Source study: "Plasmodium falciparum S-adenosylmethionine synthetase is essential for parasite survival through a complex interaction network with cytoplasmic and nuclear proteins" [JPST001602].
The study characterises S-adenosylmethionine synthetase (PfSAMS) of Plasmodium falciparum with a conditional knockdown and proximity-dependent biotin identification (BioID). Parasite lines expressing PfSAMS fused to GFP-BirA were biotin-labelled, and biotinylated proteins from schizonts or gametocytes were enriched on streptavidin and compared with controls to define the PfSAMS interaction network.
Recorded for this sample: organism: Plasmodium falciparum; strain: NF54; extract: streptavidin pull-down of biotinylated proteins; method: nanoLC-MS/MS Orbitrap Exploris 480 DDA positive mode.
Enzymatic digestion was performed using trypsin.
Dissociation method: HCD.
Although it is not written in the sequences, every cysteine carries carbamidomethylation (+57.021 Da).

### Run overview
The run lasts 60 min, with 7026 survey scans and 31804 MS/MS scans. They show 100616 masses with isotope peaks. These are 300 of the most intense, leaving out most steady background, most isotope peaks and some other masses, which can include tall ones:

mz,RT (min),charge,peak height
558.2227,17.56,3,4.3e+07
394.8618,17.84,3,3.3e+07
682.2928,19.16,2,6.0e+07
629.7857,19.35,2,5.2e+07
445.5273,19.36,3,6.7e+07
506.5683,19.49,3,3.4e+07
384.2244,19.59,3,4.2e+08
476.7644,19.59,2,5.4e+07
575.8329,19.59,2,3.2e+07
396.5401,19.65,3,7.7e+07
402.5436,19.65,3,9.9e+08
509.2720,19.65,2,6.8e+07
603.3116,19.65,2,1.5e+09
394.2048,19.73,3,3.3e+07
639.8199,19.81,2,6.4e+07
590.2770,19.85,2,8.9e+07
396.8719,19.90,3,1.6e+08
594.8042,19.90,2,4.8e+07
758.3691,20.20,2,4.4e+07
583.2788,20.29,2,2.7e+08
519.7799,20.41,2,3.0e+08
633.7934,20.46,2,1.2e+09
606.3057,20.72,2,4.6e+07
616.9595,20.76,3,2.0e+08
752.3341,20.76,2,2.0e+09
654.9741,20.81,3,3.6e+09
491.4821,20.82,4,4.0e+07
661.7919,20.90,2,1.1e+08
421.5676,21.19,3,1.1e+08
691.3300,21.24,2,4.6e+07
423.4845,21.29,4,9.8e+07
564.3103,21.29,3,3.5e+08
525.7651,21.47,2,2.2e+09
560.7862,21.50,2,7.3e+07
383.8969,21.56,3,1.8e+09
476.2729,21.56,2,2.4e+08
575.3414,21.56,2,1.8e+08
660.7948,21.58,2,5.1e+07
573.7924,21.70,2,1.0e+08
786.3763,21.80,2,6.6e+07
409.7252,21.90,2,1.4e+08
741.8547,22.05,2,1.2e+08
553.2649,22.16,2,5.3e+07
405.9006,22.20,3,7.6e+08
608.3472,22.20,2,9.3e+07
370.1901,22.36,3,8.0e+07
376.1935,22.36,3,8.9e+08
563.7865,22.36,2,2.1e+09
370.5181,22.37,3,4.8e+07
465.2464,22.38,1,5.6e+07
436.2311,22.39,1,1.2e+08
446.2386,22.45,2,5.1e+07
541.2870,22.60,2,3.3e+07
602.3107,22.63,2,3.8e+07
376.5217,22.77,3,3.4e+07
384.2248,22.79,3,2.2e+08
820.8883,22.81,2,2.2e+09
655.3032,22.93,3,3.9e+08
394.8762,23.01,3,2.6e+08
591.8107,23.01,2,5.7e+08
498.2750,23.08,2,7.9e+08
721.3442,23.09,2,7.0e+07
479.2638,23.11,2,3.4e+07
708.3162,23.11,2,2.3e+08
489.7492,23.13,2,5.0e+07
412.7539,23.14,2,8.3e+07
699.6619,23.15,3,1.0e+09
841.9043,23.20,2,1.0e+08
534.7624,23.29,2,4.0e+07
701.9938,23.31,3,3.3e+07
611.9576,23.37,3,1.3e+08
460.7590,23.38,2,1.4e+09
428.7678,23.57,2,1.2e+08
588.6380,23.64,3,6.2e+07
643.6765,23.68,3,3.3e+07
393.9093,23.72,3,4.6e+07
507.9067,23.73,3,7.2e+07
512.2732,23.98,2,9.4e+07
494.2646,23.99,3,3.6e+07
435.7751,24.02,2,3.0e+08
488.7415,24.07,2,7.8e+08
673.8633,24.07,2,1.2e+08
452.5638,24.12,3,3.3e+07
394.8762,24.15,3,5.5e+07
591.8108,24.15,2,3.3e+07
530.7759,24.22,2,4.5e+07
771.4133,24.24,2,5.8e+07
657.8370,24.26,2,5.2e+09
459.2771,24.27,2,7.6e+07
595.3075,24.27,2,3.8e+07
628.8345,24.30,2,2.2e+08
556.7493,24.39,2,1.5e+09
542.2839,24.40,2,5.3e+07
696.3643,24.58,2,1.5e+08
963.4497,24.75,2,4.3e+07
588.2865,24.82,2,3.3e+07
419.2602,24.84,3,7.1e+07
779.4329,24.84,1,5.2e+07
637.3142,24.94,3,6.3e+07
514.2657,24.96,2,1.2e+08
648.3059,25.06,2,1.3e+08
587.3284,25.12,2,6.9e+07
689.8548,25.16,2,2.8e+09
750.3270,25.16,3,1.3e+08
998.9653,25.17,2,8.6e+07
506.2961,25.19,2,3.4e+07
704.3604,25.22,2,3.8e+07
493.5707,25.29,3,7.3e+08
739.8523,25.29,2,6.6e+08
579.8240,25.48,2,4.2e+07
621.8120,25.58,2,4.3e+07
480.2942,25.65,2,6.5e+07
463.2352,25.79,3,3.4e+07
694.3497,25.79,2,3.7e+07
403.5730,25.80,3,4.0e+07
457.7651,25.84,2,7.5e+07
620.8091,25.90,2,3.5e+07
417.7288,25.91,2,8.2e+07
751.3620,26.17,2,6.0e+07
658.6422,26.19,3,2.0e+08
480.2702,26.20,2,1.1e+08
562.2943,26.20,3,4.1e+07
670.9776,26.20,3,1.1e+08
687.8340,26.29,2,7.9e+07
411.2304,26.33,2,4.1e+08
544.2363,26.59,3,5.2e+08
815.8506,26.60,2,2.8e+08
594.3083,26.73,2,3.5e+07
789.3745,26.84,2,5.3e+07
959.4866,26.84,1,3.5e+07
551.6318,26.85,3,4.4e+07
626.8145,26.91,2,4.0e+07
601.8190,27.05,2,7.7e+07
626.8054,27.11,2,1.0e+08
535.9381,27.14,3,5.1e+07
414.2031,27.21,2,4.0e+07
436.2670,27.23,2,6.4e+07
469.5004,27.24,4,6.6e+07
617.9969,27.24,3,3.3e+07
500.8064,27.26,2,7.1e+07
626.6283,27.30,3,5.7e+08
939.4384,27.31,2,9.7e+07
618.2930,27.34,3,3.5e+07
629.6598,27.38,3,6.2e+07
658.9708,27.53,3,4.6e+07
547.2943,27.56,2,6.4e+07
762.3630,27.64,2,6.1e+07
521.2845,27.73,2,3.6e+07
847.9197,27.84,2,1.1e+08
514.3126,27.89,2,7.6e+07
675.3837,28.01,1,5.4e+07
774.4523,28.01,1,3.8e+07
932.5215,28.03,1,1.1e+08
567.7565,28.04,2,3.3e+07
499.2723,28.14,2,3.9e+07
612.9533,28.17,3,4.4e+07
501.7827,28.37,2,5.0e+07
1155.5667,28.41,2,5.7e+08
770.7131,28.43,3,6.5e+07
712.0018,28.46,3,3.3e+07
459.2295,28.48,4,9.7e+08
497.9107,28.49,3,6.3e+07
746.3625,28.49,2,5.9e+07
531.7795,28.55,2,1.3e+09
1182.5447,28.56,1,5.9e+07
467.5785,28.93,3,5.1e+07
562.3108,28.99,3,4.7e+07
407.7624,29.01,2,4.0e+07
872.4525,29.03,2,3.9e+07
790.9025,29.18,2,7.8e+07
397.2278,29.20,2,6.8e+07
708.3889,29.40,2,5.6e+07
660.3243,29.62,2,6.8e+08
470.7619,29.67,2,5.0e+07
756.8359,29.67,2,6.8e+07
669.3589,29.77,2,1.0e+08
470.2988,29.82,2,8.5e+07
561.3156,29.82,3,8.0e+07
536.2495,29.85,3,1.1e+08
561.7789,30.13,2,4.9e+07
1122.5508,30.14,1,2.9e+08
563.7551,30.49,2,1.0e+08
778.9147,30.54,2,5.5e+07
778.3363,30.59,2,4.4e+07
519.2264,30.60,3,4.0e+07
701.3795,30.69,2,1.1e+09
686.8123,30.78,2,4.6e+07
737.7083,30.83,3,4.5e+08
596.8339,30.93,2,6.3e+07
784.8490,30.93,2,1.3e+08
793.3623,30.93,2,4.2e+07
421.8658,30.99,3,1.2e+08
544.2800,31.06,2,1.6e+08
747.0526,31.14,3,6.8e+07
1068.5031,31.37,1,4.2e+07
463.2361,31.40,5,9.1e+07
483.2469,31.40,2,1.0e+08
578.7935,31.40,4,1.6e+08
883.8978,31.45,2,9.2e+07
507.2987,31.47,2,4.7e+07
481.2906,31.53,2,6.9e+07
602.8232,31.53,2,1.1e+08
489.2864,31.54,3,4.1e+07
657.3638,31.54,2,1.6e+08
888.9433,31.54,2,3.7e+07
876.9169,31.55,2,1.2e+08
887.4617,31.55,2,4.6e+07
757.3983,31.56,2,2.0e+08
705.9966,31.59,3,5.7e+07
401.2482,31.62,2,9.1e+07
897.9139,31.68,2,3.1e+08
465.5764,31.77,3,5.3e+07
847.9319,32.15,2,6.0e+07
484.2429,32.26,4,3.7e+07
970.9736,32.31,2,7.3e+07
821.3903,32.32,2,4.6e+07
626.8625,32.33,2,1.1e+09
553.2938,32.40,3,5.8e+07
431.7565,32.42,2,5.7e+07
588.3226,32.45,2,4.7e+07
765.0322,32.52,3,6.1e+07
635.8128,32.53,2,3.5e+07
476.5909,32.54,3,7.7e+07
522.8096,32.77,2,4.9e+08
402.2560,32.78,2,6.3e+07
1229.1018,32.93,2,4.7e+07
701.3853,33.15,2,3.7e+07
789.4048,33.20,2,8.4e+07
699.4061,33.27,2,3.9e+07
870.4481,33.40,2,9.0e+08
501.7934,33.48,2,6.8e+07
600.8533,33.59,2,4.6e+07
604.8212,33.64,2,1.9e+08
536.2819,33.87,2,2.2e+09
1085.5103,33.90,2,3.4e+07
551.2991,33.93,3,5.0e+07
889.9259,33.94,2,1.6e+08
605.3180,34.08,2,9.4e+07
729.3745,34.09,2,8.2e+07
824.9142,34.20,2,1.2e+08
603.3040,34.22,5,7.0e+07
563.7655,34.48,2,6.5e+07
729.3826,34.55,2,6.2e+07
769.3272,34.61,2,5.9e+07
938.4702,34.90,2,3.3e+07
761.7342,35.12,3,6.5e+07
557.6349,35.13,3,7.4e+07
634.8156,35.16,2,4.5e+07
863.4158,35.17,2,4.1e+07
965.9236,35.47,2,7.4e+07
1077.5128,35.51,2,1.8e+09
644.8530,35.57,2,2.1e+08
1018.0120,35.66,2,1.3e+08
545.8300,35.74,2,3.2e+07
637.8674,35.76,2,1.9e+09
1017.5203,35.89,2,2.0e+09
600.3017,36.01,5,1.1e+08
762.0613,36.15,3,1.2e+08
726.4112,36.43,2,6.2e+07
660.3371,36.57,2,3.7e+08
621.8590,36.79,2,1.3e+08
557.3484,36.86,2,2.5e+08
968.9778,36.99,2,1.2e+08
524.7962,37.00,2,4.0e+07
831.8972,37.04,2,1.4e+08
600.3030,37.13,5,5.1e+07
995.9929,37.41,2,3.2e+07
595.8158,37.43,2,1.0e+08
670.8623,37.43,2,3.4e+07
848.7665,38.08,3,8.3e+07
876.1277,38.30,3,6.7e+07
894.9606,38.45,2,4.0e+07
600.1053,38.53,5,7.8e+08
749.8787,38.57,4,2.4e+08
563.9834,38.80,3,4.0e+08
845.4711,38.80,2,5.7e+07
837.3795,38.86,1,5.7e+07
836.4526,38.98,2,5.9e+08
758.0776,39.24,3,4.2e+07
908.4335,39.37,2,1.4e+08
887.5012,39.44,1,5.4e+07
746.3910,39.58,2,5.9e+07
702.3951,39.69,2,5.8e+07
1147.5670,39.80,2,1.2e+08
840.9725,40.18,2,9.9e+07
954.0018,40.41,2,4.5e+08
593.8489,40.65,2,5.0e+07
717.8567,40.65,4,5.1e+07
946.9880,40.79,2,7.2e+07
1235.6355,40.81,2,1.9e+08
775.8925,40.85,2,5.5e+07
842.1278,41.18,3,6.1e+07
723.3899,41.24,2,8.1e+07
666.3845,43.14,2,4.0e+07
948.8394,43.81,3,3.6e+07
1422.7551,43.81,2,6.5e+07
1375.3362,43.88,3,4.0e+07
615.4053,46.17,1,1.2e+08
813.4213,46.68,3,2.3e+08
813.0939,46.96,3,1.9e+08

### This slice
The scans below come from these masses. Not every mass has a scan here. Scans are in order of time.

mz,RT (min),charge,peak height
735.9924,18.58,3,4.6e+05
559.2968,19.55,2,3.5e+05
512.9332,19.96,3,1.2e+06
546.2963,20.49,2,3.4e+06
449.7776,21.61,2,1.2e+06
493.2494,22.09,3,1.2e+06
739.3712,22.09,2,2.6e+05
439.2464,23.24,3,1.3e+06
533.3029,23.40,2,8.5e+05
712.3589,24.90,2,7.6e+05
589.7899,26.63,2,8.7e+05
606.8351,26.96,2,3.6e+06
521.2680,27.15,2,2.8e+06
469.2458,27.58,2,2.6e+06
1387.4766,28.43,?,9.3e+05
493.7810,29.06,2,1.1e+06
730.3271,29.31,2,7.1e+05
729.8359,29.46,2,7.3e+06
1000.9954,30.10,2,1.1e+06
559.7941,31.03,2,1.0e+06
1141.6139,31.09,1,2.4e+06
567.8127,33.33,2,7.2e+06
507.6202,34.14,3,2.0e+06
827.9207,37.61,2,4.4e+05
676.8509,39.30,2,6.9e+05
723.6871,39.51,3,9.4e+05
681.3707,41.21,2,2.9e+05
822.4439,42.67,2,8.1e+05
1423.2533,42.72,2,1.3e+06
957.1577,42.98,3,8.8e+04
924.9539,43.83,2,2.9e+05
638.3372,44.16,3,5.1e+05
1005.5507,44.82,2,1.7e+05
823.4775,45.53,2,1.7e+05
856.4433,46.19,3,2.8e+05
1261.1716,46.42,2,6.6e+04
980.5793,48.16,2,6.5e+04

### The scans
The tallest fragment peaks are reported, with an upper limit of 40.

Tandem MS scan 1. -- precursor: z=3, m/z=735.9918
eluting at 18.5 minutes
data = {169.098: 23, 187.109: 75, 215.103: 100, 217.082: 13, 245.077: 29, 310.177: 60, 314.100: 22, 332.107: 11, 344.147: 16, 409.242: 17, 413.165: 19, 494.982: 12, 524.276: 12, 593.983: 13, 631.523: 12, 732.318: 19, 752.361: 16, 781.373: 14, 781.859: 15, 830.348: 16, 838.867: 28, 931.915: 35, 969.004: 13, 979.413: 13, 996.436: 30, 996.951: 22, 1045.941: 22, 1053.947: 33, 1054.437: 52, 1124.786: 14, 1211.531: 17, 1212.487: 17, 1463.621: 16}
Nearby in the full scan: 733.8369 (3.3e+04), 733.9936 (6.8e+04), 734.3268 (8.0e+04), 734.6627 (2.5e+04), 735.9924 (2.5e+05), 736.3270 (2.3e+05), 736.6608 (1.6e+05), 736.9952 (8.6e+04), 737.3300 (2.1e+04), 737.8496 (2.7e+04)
Best candidate: VDESVDVNHTNDENNDVYK [99%]
Fragment annotation: 310.177 [y2], 409.242 [y3], 524.276 [y4], 752.361 [y6], 996.436 [y8], 1211.531 [y10], 838.867 [y14++], 931.915 [y16++], 1053.947 [y18++], 215.103 [b2], 344.147 [b3], 979.413 [y8-NH3], 830.348 [y14-NH3++], 413.165 [b4-H2O], 187.109 [a2], 217.082 [internal ES], 245.077 [internal DE]

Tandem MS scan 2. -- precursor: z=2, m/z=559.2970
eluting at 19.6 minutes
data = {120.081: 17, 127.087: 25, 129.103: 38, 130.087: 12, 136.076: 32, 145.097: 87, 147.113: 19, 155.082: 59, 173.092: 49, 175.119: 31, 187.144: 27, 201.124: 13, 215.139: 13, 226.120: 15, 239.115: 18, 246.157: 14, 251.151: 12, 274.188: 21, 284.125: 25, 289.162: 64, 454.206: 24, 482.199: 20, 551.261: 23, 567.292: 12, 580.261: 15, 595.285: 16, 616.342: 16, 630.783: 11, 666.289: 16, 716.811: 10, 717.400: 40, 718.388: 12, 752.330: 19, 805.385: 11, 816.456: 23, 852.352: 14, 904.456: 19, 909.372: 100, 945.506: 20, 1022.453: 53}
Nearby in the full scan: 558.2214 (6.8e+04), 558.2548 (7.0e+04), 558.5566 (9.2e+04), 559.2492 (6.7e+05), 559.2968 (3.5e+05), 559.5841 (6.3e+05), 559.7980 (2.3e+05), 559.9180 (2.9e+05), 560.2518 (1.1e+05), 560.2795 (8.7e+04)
Best candidate: ATEVTVQDVR [99%]
Fragment annotation: 175.119 [y1], 274.188 [y2], 616.342 [y5], 816.456 [y7], 945.506 [y8], 173.092 [b2], 155.082 [b2-H2O], 284.125 [b3-H2O], 145.097 [a2]

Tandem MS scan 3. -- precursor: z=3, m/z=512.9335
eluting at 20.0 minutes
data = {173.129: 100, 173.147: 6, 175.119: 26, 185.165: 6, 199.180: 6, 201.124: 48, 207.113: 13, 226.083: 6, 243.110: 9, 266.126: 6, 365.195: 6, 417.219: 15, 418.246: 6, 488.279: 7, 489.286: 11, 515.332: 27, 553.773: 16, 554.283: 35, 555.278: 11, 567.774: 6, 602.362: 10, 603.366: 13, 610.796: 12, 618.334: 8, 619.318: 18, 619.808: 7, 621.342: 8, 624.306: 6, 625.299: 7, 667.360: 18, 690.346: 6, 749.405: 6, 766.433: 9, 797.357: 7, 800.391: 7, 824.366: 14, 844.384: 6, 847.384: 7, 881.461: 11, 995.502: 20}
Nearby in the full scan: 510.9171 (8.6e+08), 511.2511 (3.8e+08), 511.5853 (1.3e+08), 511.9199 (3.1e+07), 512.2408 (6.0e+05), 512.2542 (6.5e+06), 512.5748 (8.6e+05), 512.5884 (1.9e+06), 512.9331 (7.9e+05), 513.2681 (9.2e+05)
Best candidate: SLVNQNDVIHQNR [99%]
Fragment annotation: 175.119 [y1], 417.219 [y3], 554.283 [y4], 667.360 [y5], 766.433 [y6], 881.461 [y7], 995.502 [y8], 201.124 [b2], 749.405 [y6-NH3], 553.773 [y9-NH3++], 610.796 [y10-NH3++], 173.129 [a2], 243.110 [internal NQ], 266.126 [internal HQ]

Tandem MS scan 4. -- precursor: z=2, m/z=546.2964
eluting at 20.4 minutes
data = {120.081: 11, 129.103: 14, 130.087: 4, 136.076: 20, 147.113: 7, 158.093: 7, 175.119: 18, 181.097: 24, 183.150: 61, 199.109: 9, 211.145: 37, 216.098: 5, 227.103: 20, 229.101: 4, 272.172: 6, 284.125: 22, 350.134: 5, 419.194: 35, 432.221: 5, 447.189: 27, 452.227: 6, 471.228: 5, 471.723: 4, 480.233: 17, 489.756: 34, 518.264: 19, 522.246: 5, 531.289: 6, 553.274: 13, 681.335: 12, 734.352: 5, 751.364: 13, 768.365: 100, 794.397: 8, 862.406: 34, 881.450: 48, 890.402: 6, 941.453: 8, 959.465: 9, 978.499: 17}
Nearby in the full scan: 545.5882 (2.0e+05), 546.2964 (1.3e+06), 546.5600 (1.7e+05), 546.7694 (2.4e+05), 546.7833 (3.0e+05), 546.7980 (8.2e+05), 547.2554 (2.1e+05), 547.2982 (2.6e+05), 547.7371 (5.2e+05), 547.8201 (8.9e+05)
Best candidate: LPISQTYNR [99%]
Fragment annotation: 175.119 [y1], 452.227 [y3], 553.274 [y4], 681.335 [y5], 768.365 [y6], 881.450 [y7], 978.499 [y8], 489.756 [y8++], 211.145 [b2], 158.093 [y1-NH3], 432.221 [y7-H2O++], 183.150 [a2], 216.098 [internal SQ], 136.076 [imm Y]

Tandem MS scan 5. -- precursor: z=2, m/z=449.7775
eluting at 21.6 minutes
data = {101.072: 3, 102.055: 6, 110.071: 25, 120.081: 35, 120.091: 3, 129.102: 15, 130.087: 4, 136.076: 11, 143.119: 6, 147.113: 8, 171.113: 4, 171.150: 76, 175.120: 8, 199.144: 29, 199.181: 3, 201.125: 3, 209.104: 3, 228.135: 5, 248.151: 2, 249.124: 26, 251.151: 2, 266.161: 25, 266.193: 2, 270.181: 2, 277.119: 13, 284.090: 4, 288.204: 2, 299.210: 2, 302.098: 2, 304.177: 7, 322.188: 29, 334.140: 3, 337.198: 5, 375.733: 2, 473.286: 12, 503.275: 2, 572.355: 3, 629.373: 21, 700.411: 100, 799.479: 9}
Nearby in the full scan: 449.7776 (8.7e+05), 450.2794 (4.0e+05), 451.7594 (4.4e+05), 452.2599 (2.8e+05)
Best candidate: VVAVNQIR [98%]
Fragment annotation: 175.120 [y1], 288.204 [y2], 629.373 [y5], 700.411 [y6], 799.479 [y7], 199.144 [b2], 270.181 [b3], 171.150 [a2], 143.119 [internal VA-CO], 171.113 [internal VA], 101.072 [imm Q]

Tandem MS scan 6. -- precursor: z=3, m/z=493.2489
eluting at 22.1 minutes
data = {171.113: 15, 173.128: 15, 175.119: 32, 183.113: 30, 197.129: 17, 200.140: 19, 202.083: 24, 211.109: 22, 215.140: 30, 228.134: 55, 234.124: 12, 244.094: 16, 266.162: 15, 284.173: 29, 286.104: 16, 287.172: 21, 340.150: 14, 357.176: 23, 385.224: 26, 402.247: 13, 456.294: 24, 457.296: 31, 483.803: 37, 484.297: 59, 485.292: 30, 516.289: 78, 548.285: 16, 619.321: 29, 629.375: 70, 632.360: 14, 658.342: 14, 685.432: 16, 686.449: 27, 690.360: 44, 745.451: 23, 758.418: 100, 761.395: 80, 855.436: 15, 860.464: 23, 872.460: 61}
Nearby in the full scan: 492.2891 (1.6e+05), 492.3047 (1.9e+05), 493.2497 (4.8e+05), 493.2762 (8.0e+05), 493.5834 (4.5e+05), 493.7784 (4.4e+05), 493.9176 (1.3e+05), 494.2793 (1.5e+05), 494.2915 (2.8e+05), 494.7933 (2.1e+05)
Best candidate: SGGIDSTVAAAYTHK [99%]
Fragment annotation: 284.173 [y2], 385.224 [y3], 548.285 [y4], 619.321 [y5], 690.360 [y6], 761.395 [y7], 860.464 [y8], 202.083 [b3], 266.162 [y2-H2O], 658.342 [y13-H2O++], 228.134 [internal GGI]

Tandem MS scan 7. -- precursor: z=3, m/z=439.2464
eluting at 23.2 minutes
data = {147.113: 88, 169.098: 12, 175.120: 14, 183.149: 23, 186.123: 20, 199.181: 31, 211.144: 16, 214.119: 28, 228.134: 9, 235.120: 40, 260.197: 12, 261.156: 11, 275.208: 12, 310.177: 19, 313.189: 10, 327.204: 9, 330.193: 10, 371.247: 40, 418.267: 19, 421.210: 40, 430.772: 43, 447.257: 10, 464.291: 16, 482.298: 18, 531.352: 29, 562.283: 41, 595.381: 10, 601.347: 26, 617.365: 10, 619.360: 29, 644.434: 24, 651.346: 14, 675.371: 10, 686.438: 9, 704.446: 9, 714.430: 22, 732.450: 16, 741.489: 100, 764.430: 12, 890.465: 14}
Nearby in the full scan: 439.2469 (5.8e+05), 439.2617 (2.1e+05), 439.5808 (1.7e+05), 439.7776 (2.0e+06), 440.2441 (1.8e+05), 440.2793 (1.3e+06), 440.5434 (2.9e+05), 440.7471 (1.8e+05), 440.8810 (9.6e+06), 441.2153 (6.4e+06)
Best candidate: VNVLNTLN[Deamidated]GDKK [99%]
Fragment annotation: 147.113 [y1], 275.208 [y2], 447.257 [y4], 562.283 [y5], 675.371 [y6], 890.465 [y8], 214.119 [b2], 313.189 [b3], 186.123 [a2], 327.204 [internal NVL]

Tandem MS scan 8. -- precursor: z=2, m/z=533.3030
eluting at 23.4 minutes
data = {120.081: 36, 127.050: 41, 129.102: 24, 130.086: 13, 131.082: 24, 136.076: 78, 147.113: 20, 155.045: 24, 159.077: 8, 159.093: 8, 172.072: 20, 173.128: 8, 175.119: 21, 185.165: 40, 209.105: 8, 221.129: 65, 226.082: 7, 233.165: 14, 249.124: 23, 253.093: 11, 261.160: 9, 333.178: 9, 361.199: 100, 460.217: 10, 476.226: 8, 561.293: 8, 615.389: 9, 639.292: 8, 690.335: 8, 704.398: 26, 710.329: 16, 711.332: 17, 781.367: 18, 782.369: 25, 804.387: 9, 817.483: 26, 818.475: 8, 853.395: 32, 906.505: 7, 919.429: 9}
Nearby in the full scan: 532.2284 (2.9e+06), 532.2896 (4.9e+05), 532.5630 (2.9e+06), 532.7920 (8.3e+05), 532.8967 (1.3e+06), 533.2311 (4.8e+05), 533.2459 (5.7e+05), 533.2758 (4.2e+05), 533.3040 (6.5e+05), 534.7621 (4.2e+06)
Best candidate: TFLGAQTVTK [65%]
Fragment annotation: 147.113 [y1], 704.398 [y7], 817.483 [y8], 249.124 [b2], 129.102 [y1-H2O], 130.086 [y1-NH3], 221.129 [a2], 120.081 [imm F]

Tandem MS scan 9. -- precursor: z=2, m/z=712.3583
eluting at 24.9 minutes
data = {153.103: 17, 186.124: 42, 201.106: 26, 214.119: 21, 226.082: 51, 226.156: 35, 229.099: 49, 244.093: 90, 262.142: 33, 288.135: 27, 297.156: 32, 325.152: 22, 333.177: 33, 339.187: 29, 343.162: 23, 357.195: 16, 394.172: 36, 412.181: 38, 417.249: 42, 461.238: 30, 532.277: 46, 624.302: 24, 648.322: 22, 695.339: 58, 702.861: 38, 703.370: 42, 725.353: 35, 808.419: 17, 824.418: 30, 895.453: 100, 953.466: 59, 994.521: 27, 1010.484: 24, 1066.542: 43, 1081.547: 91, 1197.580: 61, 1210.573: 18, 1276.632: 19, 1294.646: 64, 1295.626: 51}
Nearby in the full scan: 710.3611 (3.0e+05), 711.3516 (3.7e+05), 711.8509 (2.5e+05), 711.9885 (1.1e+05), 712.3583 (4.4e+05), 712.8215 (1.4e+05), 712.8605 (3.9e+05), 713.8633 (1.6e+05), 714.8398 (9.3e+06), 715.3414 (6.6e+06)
Best candidate: ENVSVSLYN[Deamidated]GNVK [98%]
Fragment annotation: 417.249 [y4], 532.277 [y5], 695.339 [y6], 808.419 [y7], 895.453 [y8], 994.521 [y9], 1081.547 [y10], 1294.646 [y12], 244.093 [b2], 343.162 [b3], 226.082 [b2-H2O], 325.152 [b3-H2O], 412.181 [b4-H2O], 186.124 [internal NV-CO], 214.119 [internal NV]

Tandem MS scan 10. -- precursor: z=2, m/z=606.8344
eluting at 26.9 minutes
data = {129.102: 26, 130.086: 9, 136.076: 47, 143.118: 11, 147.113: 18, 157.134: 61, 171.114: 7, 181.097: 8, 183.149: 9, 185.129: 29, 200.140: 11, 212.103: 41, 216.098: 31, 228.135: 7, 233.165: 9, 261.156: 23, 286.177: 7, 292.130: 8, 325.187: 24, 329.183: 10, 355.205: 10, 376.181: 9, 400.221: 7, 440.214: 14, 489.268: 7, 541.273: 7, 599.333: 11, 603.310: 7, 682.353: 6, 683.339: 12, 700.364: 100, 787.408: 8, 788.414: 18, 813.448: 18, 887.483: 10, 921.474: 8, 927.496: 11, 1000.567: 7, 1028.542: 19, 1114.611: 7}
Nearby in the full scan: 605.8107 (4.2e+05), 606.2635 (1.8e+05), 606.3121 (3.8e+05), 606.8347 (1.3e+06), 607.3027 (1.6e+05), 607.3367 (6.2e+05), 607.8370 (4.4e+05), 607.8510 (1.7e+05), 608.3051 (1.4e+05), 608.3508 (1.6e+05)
Best candidate: ALTNLPNLDNK [99%]
Fragment annotation: 147.113 [y1], 261.156 [y2], 376.181 [y3], 489.268 [y4], 603.310 [y5], 700.364 [y6], 813.448 [y7], 927.496 [y8], 1028.542 [y9], 185.129 [b2], 286.177 [b3], 400.221 [b4], 129.102 [y1-H2O], 130.086 [y1-NH3], 682.353 [y6-H2O], 683.339 [y6-NH3], 157.134 [a2], 200.140 [internal NL-CO], 212.103 [internal PN], 216.098 [internal TN], 228.135 [internal NL], 325.187 [internal NLP], 329.183 [internal LTN], 440.214 [internal PNLD]

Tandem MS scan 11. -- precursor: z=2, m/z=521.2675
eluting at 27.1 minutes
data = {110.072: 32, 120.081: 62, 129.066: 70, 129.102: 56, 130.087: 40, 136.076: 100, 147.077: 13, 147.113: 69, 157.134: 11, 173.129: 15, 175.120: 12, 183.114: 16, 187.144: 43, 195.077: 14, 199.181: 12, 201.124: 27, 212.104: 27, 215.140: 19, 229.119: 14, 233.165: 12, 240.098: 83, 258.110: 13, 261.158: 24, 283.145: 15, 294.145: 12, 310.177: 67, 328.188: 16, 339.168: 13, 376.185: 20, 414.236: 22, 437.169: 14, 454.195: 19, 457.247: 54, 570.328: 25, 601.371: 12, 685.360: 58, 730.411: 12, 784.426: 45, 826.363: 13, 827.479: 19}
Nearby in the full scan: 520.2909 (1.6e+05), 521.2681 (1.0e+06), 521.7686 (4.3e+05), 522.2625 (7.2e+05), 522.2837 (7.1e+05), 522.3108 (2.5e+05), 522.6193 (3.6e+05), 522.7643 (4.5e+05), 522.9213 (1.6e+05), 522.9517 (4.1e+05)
Best candidate: EQVDIFYK [99%]
Fragment annotation: 147.113 [y1], 310.177 [y2], 457.247 [y3], 570.328 [y4], 685.360 [y5], 784.426 [y6], 258.110 [b2], 129.102 [y1-H2O], 130.087 [y1-NH3], 240.098 [b2-H2O], 339.168 [b3-H2O], 454.195 [b4-H2O], 201.124 [internal DI-CO], 229.119 [internal DI], 328.188 [internal VDI], 376.185 [internal DIF], 120.081 [imm F], 136.076 [imm Y]

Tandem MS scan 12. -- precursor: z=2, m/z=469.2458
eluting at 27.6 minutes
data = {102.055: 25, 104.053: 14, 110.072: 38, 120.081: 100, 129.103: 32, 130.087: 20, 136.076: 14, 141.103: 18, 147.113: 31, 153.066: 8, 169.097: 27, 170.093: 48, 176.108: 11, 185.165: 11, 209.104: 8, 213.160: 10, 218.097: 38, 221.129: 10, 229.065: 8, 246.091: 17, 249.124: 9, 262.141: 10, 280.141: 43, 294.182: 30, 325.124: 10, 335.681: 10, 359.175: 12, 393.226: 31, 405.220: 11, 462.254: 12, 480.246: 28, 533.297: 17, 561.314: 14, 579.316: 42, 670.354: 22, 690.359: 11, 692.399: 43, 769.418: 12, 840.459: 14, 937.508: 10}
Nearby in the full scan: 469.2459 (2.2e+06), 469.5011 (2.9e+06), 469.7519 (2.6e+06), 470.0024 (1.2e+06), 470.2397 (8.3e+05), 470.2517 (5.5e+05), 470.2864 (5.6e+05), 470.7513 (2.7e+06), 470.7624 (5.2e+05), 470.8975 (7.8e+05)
Best candidate: NMLVGEFK [99%]
Fragment annotation: 147.113 [y1], 294.182 [y2], 480.246 [y4], 579.316 [y5], 692.399 [y6], 246.091 [b2], 359.175 [b3], 129.103 [y1-H2O], 130.087 [y1-NH3], 229.065 [b2-NH3], 218.097 [a2], 185.165 [internal LV-CO], 213.160 [internal LV], 102.055 [imm E], 104.053 [imm M], 120.081 [imm F]

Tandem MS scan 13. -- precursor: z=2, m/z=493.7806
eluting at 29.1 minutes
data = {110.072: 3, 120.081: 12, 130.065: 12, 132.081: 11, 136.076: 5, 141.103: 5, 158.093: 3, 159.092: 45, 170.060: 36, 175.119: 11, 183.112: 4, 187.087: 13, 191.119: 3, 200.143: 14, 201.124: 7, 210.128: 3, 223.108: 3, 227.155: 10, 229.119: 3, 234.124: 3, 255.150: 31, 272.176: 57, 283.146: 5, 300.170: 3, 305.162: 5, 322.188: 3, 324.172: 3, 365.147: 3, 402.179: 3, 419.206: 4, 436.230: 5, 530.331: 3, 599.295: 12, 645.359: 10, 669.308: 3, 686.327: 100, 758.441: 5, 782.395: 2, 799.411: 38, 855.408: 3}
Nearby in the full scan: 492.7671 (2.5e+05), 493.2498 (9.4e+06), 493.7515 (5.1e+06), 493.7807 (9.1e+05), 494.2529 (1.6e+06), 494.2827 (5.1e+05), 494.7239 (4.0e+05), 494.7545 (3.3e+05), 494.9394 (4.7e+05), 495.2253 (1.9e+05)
Best candidate: EVIDEIIR [70%]
Fragment annotation: 175.119 [y1], 530.331 [y4], 645.359 [y5], 758.441 [y6], 229.119 [b2], 158.093 [y1-NH3], 201.124 [a2]
Probable second peptide in the scan: WISYNFR, 2+, precursor 493.25. Ions: 300.170 [b2], 322.188 [y2], 436.230 [y3], 599.295 [y4], 686.327 [y5], 799.411 [y6]

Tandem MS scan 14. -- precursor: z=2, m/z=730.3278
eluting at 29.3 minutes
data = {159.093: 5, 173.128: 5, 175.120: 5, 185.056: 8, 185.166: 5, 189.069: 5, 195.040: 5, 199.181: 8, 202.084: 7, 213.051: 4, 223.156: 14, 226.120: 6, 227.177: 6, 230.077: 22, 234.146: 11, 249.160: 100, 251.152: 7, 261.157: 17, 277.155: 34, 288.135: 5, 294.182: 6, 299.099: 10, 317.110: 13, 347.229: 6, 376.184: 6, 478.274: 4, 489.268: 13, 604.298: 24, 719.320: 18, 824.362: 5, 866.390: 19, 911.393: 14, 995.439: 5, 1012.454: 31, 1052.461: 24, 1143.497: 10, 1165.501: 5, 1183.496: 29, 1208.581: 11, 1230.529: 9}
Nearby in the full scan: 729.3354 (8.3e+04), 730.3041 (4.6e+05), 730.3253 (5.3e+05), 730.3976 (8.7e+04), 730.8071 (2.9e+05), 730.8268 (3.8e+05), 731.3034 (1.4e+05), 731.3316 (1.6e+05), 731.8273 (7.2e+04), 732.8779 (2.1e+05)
Best candidate: YIMGEFN[Deamidated]DLDNK [99%]
Fragment annotation: 261.157 [y2], 376.184 [y3], 489.268 [y4], 604.298 [y5], 719.320 [y6], 866.390 [y7], 995.439 [y8], 1052.461 [y9], 1183.496 [y10], 277.155 [b2], 249.160 [a2], 189.069 [internal MG], 202.084 [internal DN-CO], 230.077 [internal DN]

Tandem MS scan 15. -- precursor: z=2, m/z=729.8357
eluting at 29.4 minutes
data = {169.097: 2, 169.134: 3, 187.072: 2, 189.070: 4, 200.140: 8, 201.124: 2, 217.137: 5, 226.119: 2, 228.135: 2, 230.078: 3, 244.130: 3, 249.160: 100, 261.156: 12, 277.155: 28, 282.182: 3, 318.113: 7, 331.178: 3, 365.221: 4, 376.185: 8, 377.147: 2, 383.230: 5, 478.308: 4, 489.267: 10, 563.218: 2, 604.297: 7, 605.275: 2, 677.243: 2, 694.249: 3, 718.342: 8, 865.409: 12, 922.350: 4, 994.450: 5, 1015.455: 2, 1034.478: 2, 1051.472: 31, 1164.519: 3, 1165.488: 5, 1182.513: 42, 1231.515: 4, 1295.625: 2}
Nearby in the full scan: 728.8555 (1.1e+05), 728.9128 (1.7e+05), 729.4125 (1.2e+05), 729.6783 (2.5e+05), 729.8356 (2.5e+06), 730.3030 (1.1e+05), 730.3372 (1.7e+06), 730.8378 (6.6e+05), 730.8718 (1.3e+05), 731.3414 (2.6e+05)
Against scan 14, the neutral mass is about 0.98 Da lighter. The peaks in common include scan 14's b2, y2, y3, y4 and y5. Shifted by that mass: that scan's y6 to 718.342, y7 to 865.409, y8 to 994.450, y9 to 1051.472, y10 to 1182.513.
Best candidate: YIMGEFNDLDNK [99%]
Fragment annotation: 261.156 [y2], 376.185 [y3], 489.267 [y4], 604.297 [y5], 718.342 [y6], 865.409 [y7], 994.450 [y8], 1051.472 [y9], 1182.513 [y10], 277.155 [b2], 244.130 [y2-NH3], 1165.488 [y10-NH3], 249.160 [a2], 187.072 [internal GE], 189.070 [internal MG], 230.078 [internal ND], 318.113 [internal MGE], 377.147 [internal FND]

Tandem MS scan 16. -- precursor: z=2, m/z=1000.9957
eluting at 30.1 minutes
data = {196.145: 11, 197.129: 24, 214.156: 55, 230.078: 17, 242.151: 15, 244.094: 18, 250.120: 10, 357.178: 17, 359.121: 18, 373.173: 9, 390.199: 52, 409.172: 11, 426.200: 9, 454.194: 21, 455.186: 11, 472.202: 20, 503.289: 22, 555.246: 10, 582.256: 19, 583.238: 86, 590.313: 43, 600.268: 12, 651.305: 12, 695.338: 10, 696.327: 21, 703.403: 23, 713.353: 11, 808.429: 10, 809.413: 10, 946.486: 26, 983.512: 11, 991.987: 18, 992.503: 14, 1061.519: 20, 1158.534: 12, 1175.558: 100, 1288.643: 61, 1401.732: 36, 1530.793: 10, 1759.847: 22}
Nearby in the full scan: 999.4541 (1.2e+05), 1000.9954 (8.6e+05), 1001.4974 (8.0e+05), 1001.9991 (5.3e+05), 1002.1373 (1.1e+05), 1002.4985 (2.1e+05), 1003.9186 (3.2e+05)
Best candidate: QIDNELINDNELSINEK [99%]
Fragment annotation: 390.199 [y3], 503.289 [y4], 590.313 [y5], 703.403 [y6], 946.486 [y8], 1061.519 [y9], 1175.558 [y10], 1288.643 [y11], 1401.732 [y12], 1530.793 [y13], 1759.847 [y15], 242.151 [b2], 357.178 [b3], 600.268 [b5], 713.353 [b6], 373.173 [y3-NH3], 1158.534 [y10-NH3], 454.194 [b4-NH3], 582.256 [b5-H2O], 583.238 [b5-NH3], 695.338 [b6-H2O], 696.327 [b6-NH3], 808.429 [b7-H2O], 809.413 [b7-NH3], 214.156 [a2], 991.987 [precursor-H2O++], 230.078 [internal DN], 244.094 [internal NE], 359.121 [internal DNE]

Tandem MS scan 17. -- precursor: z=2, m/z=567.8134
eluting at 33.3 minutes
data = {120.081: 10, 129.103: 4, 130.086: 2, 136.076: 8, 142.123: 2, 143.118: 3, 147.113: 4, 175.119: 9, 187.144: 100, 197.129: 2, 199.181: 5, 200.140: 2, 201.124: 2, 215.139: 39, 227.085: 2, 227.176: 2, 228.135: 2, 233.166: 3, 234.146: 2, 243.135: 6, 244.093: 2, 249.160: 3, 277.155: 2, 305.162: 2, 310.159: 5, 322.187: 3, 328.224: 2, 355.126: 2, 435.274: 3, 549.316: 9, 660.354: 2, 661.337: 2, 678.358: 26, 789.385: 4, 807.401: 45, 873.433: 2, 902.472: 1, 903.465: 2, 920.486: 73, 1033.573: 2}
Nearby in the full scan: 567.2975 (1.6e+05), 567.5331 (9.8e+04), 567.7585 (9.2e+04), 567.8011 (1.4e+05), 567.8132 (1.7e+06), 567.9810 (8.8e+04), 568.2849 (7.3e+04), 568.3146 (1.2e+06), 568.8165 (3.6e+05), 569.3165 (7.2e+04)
Best candidate: TLLEENLFR [99%]
Fragment annotation: 175.119 [y1], 322.187 [y2], 435.274 [y3], 549.316 [y4], 678.358 [y5], 807.401 [y6], 920.486 [y7], 1033.573 [y8], 215.139 [b2], 328.224 [b3], 305.162 [y2-NH3], 660.354 [y5-H2O], 661.337 [y5-NH3], 789.385 [y6-H2O], 902.472 [y7-H2O], 903.465 [y7-NH3], 197.129 [b2-H2O], 187.144 [a2], 199.181 [internal LL-CO], 200.140 [internal NL-CO], 227.176 [internal LL], 228.135 [internal NL], 243.135 [internal LE], 244.093 [internal EN], 120.081 [imm F]

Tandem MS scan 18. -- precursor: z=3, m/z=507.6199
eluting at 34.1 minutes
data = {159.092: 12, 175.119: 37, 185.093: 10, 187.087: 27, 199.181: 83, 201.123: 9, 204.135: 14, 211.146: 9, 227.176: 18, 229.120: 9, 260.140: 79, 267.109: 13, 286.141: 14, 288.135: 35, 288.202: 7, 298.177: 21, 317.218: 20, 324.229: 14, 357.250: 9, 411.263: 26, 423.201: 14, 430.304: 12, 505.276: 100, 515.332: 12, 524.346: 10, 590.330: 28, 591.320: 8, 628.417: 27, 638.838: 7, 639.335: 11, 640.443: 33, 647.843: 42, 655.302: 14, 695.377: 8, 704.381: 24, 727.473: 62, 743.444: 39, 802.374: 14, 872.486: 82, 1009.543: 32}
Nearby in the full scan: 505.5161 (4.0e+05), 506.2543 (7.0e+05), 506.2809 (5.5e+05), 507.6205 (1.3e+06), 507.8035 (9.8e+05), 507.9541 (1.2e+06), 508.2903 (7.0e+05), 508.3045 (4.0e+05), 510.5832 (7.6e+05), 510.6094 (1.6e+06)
Best candidate: LLDGLHEDLNLIR [99%]
Fragment annotation: 175.119 [y1], 288.202 [y2], 515.332 [y4], 628.417 [y5], 743.444 [y6], 872.486 [y7], 1009.543 [y8], 505.276 [y8++], 590.330 [y10++], 647.843 [y11++], 704.381 [y12++], 227.176 [b2], 638.838 [y11-H2O++], 639.335 [y11-NH3++], 695.377 [y12-H2O++], 199.181 [a2], 201.123 [internal LD-CO], 229.120 [internal LD], 267.109 [internal HE], 286.141 [internal LDG], 423.201 [internal DGLH]

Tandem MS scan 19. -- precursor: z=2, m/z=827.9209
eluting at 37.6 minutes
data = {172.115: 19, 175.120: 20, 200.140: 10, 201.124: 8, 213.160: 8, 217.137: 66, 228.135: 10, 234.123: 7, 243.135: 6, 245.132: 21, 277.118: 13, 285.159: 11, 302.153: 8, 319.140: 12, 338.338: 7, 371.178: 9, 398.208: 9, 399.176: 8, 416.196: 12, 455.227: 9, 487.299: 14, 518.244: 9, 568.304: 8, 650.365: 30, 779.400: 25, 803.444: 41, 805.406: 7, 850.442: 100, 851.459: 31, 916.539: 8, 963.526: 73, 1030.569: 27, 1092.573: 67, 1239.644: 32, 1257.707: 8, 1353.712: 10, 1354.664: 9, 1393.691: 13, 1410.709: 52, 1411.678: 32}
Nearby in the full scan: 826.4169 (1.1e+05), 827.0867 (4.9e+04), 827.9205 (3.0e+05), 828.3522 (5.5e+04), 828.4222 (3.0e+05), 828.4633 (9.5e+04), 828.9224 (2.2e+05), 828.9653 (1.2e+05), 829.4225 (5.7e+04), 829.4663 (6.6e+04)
Best candidate: MLGNFEIAEYALQR [99%]
Fragment annotation: 175.120 [y1], 487.299 [y4], 650.365 [y5], 779.400 [y6], 850.442 [y7], 963.526 [y8], 1092.573 [y9], 1239.644 [y10], 1410.709 [y12], 245.132 [b2], 302.153 [b3], 416.196 [b4], 805.406 [b7], 1393.691 [y12-NH3], 399.176 [b4-NH3], 217.137 [a2], 243.135 [internal EI], 277.118 [internal FE], 319.140 [internal GNF]

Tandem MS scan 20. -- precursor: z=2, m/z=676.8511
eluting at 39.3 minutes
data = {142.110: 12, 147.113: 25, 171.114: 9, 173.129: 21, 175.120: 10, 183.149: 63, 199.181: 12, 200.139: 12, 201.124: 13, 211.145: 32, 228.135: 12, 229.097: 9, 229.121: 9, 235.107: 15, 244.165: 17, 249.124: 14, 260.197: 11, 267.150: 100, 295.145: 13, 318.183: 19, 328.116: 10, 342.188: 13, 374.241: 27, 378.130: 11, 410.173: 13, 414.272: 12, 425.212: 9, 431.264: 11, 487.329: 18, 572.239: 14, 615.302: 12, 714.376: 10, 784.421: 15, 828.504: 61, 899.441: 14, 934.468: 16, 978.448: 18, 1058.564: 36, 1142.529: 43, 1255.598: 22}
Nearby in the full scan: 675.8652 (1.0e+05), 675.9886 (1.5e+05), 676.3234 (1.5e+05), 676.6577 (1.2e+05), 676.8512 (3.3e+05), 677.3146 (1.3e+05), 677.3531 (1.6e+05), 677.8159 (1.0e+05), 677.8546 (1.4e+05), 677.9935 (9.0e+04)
Best candidate: FFDDPMLLNIK [99%]
Fragment annotation: 147.113 [y1], 260.197 [y2], 374.241 [y3], 487.329 [y4], 828.504 [y7], 1058.564 [y9], 295.145 [b2], 410.173 [b3], 267.150 [a2], 328.116 [internal DDP], 342.188 [internal PML], 378.130 [internal FDD]

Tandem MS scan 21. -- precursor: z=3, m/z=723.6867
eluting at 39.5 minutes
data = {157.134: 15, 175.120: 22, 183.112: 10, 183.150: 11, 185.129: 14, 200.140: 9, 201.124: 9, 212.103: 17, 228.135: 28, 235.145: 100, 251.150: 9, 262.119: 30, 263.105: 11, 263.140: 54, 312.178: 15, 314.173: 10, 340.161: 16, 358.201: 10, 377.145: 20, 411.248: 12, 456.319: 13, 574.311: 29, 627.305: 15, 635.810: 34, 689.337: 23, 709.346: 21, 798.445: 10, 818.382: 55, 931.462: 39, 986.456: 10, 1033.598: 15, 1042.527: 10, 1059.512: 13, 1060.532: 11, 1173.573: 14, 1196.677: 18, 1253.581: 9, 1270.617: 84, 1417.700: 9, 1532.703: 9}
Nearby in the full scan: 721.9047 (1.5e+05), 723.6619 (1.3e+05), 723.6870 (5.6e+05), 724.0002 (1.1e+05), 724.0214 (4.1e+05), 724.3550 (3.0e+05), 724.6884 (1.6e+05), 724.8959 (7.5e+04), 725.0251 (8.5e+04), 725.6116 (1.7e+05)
Best candidate: YVINFDFPNQIEDYVHR [99%]
Fragment annotation: 175.120 [y1], 312.178 [y2], 411.248 [y3], 574.311 [y4], 689.337 [y5], 818.382 [y6], 931.462 [y7], 1059.512 [y8], 1173.573 [y9], 1270.617 [y10], 635.810 [y10++], 1417.700 [y11], 709.346 [y11++], 1532.703 [y12], 263.140 [b2], 1253.581 [y10-NH3], 627.305 [y10-NH3++], 235.145 [a2], 200.140 [internal IN-CO], 212.103 [internal PN], 228.135 [internal IN], 262.119 [internal NF], 263.105 [internal FD], 340.161 [internal PNQ], 377.145 [internal NFD]

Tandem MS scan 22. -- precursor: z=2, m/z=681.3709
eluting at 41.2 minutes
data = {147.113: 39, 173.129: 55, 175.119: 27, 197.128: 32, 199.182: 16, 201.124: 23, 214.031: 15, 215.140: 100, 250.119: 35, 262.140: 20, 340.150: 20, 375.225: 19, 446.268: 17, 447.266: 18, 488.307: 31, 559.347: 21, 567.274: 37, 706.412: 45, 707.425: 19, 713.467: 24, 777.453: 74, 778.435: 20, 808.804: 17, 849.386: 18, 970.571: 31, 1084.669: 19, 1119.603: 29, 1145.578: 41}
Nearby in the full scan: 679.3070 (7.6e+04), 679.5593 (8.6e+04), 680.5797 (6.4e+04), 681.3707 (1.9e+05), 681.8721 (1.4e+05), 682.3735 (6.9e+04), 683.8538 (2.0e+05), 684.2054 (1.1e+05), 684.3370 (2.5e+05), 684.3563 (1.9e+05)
Best candidate: ELDNLAFALLDK [99%]
Fragment annotation: 147.113 [y1], 262.140 [y2], 375.225 [y3], 488.307 [y4], 559.347 [y5], 706.412 [y6], 777.453 [y7], 1119.603 [y10], 340.150 [b3-H2O], 567.274 [b5-H2O], 215.140 [a2]

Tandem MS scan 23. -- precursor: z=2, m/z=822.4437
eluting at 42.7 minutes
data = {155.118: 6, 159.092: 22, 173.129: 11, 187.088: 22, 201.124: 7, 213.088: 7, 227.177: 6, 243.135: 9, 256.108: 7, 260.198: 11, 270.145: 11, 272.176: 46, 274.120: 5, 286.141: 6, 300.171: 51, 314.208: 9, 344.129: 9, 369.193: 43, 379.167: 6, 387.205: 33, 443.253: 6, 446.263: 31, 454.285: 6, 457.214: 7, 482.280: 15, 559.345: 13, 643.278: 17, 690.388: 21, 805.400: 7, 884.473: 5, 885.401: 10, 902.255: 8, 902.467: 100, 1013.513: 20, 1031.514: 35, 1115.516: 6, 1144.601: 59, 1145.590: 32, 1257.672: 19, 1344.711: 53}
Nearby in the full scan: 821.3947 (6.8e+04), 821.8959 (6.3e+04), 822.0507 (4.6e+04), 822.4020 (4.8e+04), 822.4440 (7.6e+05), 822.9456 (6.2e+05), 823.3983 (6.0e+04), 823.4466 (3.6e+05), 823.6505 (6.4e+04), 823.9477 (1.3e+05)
Best candidate: LWSIIEPDMIGEIK [99%]
Fragment annotation: 260.198 [y2], 446.263 [y4], 559.345 [y5], 690.388 [y6], 805.400 [y7], 902.467 [y8], 1031.514 [y9], 1144.601 [y10], 1257.672 [y11], 1344.711 [y12], 300.171 [b2], 387.205 [b3], 1013.513 [y9-H2O], 369.193 [b3-H2O], 482.280 [b4-H2O], 272.176 [a2], 173.129 [internal SI-CO], 201.124 [internal SI], 213.088 [internal PD], 227.177 [internal II], 243.135 [internal IE], 256.108 [internal WS-H2O], 274.120 [internal WS], 314.208 [internal SII], 344.129 [internal PDM], 443.253 [internal SIIE], 457.214 [internal PDMI], 643.278 [internal PDMIGE], 159.092 [imm W]

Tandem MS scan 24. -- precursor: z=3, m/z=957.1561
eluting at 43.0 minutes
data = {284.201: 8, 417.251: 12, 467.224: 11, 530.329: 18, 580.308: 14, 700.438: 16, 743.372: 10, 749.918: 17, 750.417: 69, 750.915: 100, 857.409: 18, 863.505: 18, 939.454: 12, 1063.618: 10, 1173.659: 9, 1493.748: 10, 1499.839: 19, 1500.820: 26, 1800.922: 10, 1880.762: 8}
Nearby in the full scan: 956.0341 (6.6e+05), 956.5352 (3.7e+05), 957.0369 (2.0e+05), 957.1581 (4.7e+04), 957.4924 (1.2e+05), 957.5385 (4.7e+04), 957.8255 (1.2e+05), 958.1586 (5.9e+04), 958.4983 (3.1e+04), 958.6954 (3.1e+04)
Best candidate: HSEIIYNVLGSYNDSNSLYGILLER [90%]
Fragment annotation: 417.251 [y3], 530.329 [y4], 700.438 [y6], 863.505 [y7], 1063.618 [y9], 1493.748 [y13], 467.224 [b4], 580.308 [b5], 743.372 [b6], 857.409 [b7], 939.454 [b8-NH3]

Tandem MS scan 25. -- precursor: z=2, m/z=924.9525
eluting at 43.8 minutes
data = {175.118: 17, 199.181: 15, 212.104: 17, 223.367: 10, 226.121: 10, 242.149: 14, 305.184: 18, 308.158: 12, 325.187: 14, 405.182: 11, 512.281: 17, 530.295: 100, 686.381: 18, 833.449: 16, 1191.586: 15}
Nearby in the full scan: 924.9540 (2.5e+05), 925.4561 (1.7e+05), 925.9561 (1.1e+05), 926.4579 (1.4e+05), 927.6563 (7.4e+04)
Best candidate: NPLSDMMNIFGVPQTGK [90%]
Fragment annotation: 305.184 [y3], 530.295 [y5], 686.381 [y7], 833.449 [y8], 212.104 [b2], 325.187 [b3], 512.281 [y5-H2O], 308.158 [b3-NH3], 226.121 [internal PQ]

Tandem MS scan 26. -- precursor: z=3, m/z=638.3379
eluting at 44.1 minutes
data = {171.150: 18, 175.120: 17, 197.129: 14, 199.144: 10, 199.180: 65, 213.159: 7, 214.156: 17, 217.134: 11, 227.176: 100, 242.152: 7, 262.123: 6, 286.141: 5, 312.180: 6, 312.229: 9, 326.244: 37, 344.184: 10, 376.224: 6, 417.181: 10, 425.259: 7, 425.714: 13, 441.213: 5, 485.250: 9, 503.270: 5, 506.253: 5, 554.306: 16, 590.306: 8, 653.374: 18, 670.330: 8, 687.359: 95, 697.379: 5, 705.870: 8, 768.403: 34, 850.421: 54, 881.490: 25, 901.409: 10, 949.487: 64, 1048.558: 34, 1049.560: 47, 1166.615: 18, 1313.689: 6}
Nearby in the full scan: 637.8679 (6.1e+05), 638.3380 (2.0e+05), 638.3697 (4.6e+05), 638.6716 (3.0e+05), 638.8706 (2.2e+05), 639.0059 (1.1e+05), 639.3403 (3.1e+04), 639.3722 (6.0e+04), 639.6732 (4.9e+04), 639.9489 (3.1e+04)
Best candidate: QLFNPFGDILDVEIHR [99%]
Fragment annotation: 175.120 [y1], 312.180 [y2], 425.259 [y3], 554.306 [y4], 653.374 [y5], 768.403 [y6], 881.490 [y7], 1166.615 [y10], 1313.689 [y11], 705.870 [y12++], 242.152 [b2], 503.270 [b4], 485.250 [b4-H2O], 901.409 [b8-H2O], 214.156 [a2], 286.141 [internal GDI], 417.181 [internal PFGD]
Probable second peptide in the scan: LLVVYPWTQR, 2+, precursor 637.87. Ions: 227.176 [b2], 326.244 [b3], 590.306 [y4], 687.359 [y5], 850.421 [y6], 949.487 [y7], 1048.558 [y8]

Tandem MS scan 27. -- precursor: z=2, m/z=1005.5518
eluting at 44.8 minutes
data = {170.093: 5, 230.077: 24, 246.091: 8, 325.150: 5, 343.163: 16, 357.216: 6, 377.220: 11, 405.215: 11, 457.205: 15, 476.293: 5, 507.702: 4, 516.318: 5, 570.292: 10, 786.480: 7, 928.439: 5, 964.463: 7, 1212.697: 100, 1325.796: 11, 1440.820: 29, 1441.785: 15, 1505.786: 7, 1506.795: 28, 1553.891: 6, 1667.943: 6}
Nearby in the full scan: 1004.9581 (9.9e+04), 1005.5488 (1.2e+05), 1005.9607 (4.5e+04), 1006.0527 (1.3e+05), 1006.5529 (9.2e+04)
Best candidate: DNLNIDIPSLELSIANIR [90%]
Fragment annotation: 786.480 [y7], 1212.697 [y11], 1325.796 [y12], 1440.820 [y13], 1553.891 [y14], 1667.943 [y15], 230.077 [b2], 343.163 [b3], 457.205 [b4], 570.292 [b5], 325.150 [b3-H2O], 964.463 [b9-H2O]

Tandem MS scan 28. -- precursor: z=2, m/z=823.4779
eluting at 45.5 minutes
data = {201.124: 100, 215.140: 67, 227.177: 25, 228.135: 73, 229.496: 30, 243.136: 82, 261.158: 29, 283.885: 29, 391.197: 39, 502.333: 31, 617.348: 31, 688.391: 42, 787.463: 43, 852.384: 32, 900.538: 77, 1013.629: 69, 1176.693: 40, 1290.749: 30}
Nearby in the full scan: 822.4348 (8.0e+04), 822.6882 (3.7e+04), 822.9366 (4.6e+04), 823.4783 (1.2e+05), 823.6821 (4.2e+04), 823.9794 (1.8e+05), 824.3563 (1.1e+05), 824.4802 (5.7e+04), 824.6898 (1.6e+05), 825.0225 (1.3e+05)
Best candidate: ELLNYLLVADIEIK [99%]
Fragment annotation: 502.333 [y4], 617.348 [y5], 688.391 [y6], 787.463 [y7], 900.538 [y8], 1013.629 [y9], 1176.693 [y10], 1290.749 [y11], 243.136 [b2], 215.140 [a2], 227.177 [internal LL], 228.135 [internal LN], 391.197 [internal LNY]

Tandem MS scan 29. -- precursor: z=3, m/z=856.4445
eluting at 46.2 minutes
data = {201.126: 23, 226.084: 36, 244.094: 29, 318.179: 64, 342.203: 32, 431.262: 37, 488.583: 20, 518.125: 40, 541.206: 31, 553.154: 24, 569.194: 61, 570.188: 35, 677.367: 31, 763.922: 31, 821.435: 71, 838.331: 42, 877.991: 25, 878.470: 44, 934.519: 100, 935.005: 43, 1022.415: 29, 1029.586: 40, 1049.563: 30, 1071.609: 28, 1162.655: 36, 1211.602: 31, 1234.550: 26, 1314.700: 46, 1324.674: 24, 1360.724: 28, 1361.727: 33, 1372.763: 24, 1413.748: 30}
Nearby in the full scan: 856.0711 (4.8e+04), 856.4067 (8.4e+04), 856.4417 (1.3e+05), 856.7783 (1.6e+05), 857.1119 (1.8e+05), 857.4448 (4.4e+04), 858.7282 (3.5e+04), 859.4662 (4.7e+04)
Best candidate: ENNNDILLDIVNEHIYNLIGNK [90%]
Fragment annotation: 318.179 [y3], 431.262 [y4], 821.435 [y7], 934.519 [y8], 1071.609 [y9], 1314.700 [y11], 1413.748 [y12], 763.922 [y13++], 877.991 [y15++], 244.094 [b2], 226.084 [b2-H2O], 569.194 [b5-H2O], 570.188 [b5-NH3], 342.203 [internal DIL]

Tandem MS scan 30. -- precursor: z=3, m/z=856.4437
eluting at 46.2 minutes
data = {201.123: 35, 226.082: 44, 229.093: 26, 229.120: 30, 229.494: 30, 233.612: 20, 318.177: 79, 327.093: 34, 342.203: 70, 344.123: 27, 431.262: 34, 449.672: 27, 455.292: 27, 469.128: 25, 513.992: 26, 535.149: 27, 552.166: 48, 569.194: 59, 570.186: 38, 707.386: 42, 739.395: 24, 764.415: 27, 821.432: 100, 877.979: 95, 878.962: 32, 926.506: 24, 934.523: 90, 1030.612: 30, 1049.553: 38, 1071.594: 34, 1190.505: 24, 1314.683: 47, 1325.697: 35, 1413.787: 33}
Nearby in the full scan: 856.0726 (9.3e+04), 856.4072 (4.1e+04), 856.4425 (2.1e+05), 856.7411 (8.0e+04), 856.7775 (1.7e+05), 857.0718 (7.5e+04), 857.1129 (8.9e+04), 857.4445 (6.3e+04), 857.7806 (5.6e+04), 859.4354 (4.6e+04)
The same precursor as scan 29 and at about the same time. The peaks in common include that scan's y3, y4, y9, y11 and y15++.
Best candidate: ENNNDILLDIVNEHIYNLIGNK [90%]
Fragment annotation: 318.177 [y3], 431.262 [y4], 1071.594 [y9], 1314.683 [y11], 707.386 [y12++], 821.432 [y14++], 877.979 [y15++], 226.082 [b2-H2O], 569.194 [b5-H2O], 570.186 [b5-NH3], 201.123 [internal DI-CO], 229.093 [internal NN], 229.120 [internal DI], 342.203 [internal DIL], 344.123 [internal NND]

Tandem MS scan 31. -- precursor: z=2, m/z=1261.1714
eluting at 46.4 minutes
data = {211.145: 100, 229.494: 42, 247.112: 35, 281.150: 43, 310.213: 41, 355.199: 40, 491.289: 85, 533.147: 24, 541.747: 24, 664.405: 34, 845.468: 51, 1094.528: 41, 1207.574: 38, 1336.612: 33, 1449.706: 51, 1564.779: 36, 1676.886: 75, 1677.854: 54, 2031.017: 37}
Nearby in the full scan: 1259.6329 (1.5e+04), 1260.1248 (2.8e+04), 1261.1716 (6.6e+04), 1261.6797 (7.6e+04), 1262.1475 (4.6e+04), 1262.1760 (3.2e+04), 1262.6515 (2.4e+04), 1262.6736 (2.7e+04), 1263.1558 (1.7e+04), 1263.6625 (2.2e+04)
Best candidate: HLDNLSEADVLELNIPTGVPLVY [90%]
Fragment annotation: 281.150 [y2], 491.289 [y4], 845.468 [y8], 1094.528 [b10], 1207.574 [b11], 1336.612 [b12], 1449.706 [b13], 2031.017 [b19]

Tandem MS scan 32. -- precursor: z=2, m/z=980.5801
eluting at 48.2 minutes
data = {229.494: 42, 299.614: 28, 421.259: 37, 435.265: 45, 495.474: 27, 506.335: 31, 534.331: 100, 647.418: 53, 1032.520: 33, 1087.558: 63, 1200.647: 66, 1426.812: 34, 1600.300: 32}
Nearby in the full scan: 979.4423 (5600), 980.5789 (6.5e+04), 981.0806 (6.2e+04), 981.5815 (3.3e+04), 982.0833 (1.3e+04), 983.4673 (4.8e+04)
Best candidate: Q[Ammonia-loss]IPLVLIIGDEIEQGIVK [35%]
Fragment annotation: 1087.558 [y10], 1200.647 [y11], 1426.812 [y13], 435.265 [b4], 534.331 [b5], 647.418 [b6], 506.335 [a5]

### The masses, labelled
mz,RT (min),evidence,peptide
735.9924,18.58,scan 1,VDESVDVNHTNDENNDVYK
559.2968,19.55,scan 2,ATEVTVQDVR
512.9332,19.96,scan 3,SLVNQNDVIHQNR
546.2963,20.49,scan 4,LPISQTYNR
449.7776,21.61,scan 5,VVAVNQIR
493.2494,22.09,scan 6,SGGIDSTVAAAYTHK
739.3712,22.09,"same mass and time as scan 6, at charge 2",SGGIDSTVAAAYTHK
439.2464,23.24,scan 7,VNVLNTLN[Deamidated]GDKK
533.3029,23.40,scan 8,TFLGAQTVTK (uncertain)
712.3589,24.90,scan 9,ENVSVSLYN[Deamidated]GNVK
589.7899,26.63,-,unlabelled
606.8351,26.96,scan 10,ALTNLPNLDNK
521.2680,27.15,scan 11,EQVDIFYK
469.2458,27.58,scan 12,NMLVGEFK
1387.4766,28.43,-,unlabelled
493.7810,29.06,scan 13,EVIDEIIR (uncertain)
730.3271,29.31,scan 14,YIMGEFN[Deamidated]DLDNK
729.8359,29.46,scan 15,YIMGEFNDLDNK
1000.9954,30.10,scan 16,QIDNELINDNELSINEK
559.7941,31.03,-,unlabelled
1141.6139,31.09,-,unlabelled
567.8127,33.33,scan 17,TLLEENLFR
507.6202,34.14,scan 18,LLDGLHEDLNLIR
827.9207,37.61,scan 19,MLGNFEIAEYALQR
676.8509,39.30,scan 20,FFDDPMLLNIK
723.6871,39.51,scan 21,YVINFDFPNQIEDYVHR
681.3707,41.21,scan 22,ELDNLAFALLDK
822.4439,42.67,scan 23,LWSIIEPDMIGEIK
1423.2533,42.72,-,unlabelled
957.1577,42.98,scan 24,HSEIIYNVLGSYNDSNSLYGILLER
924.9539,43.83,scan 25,NPLSDMMNIFGVPQTGK
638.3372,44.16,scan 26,QLFNPFGDILDVEIHR
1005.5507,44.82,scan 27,DNLNIDIPSLELSIANIR
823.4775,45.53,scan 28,ELLNYLLVADIEIK
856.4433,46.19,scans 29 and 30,ENNNDILLDIVNEHIYNLIGNK
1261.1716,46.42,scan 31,HLDNLSEADVLELNIPTGVPLVY
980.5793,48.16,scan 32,Q[Ammonia-loss]IPLVLIIGDEIEQGIVK (only a guess)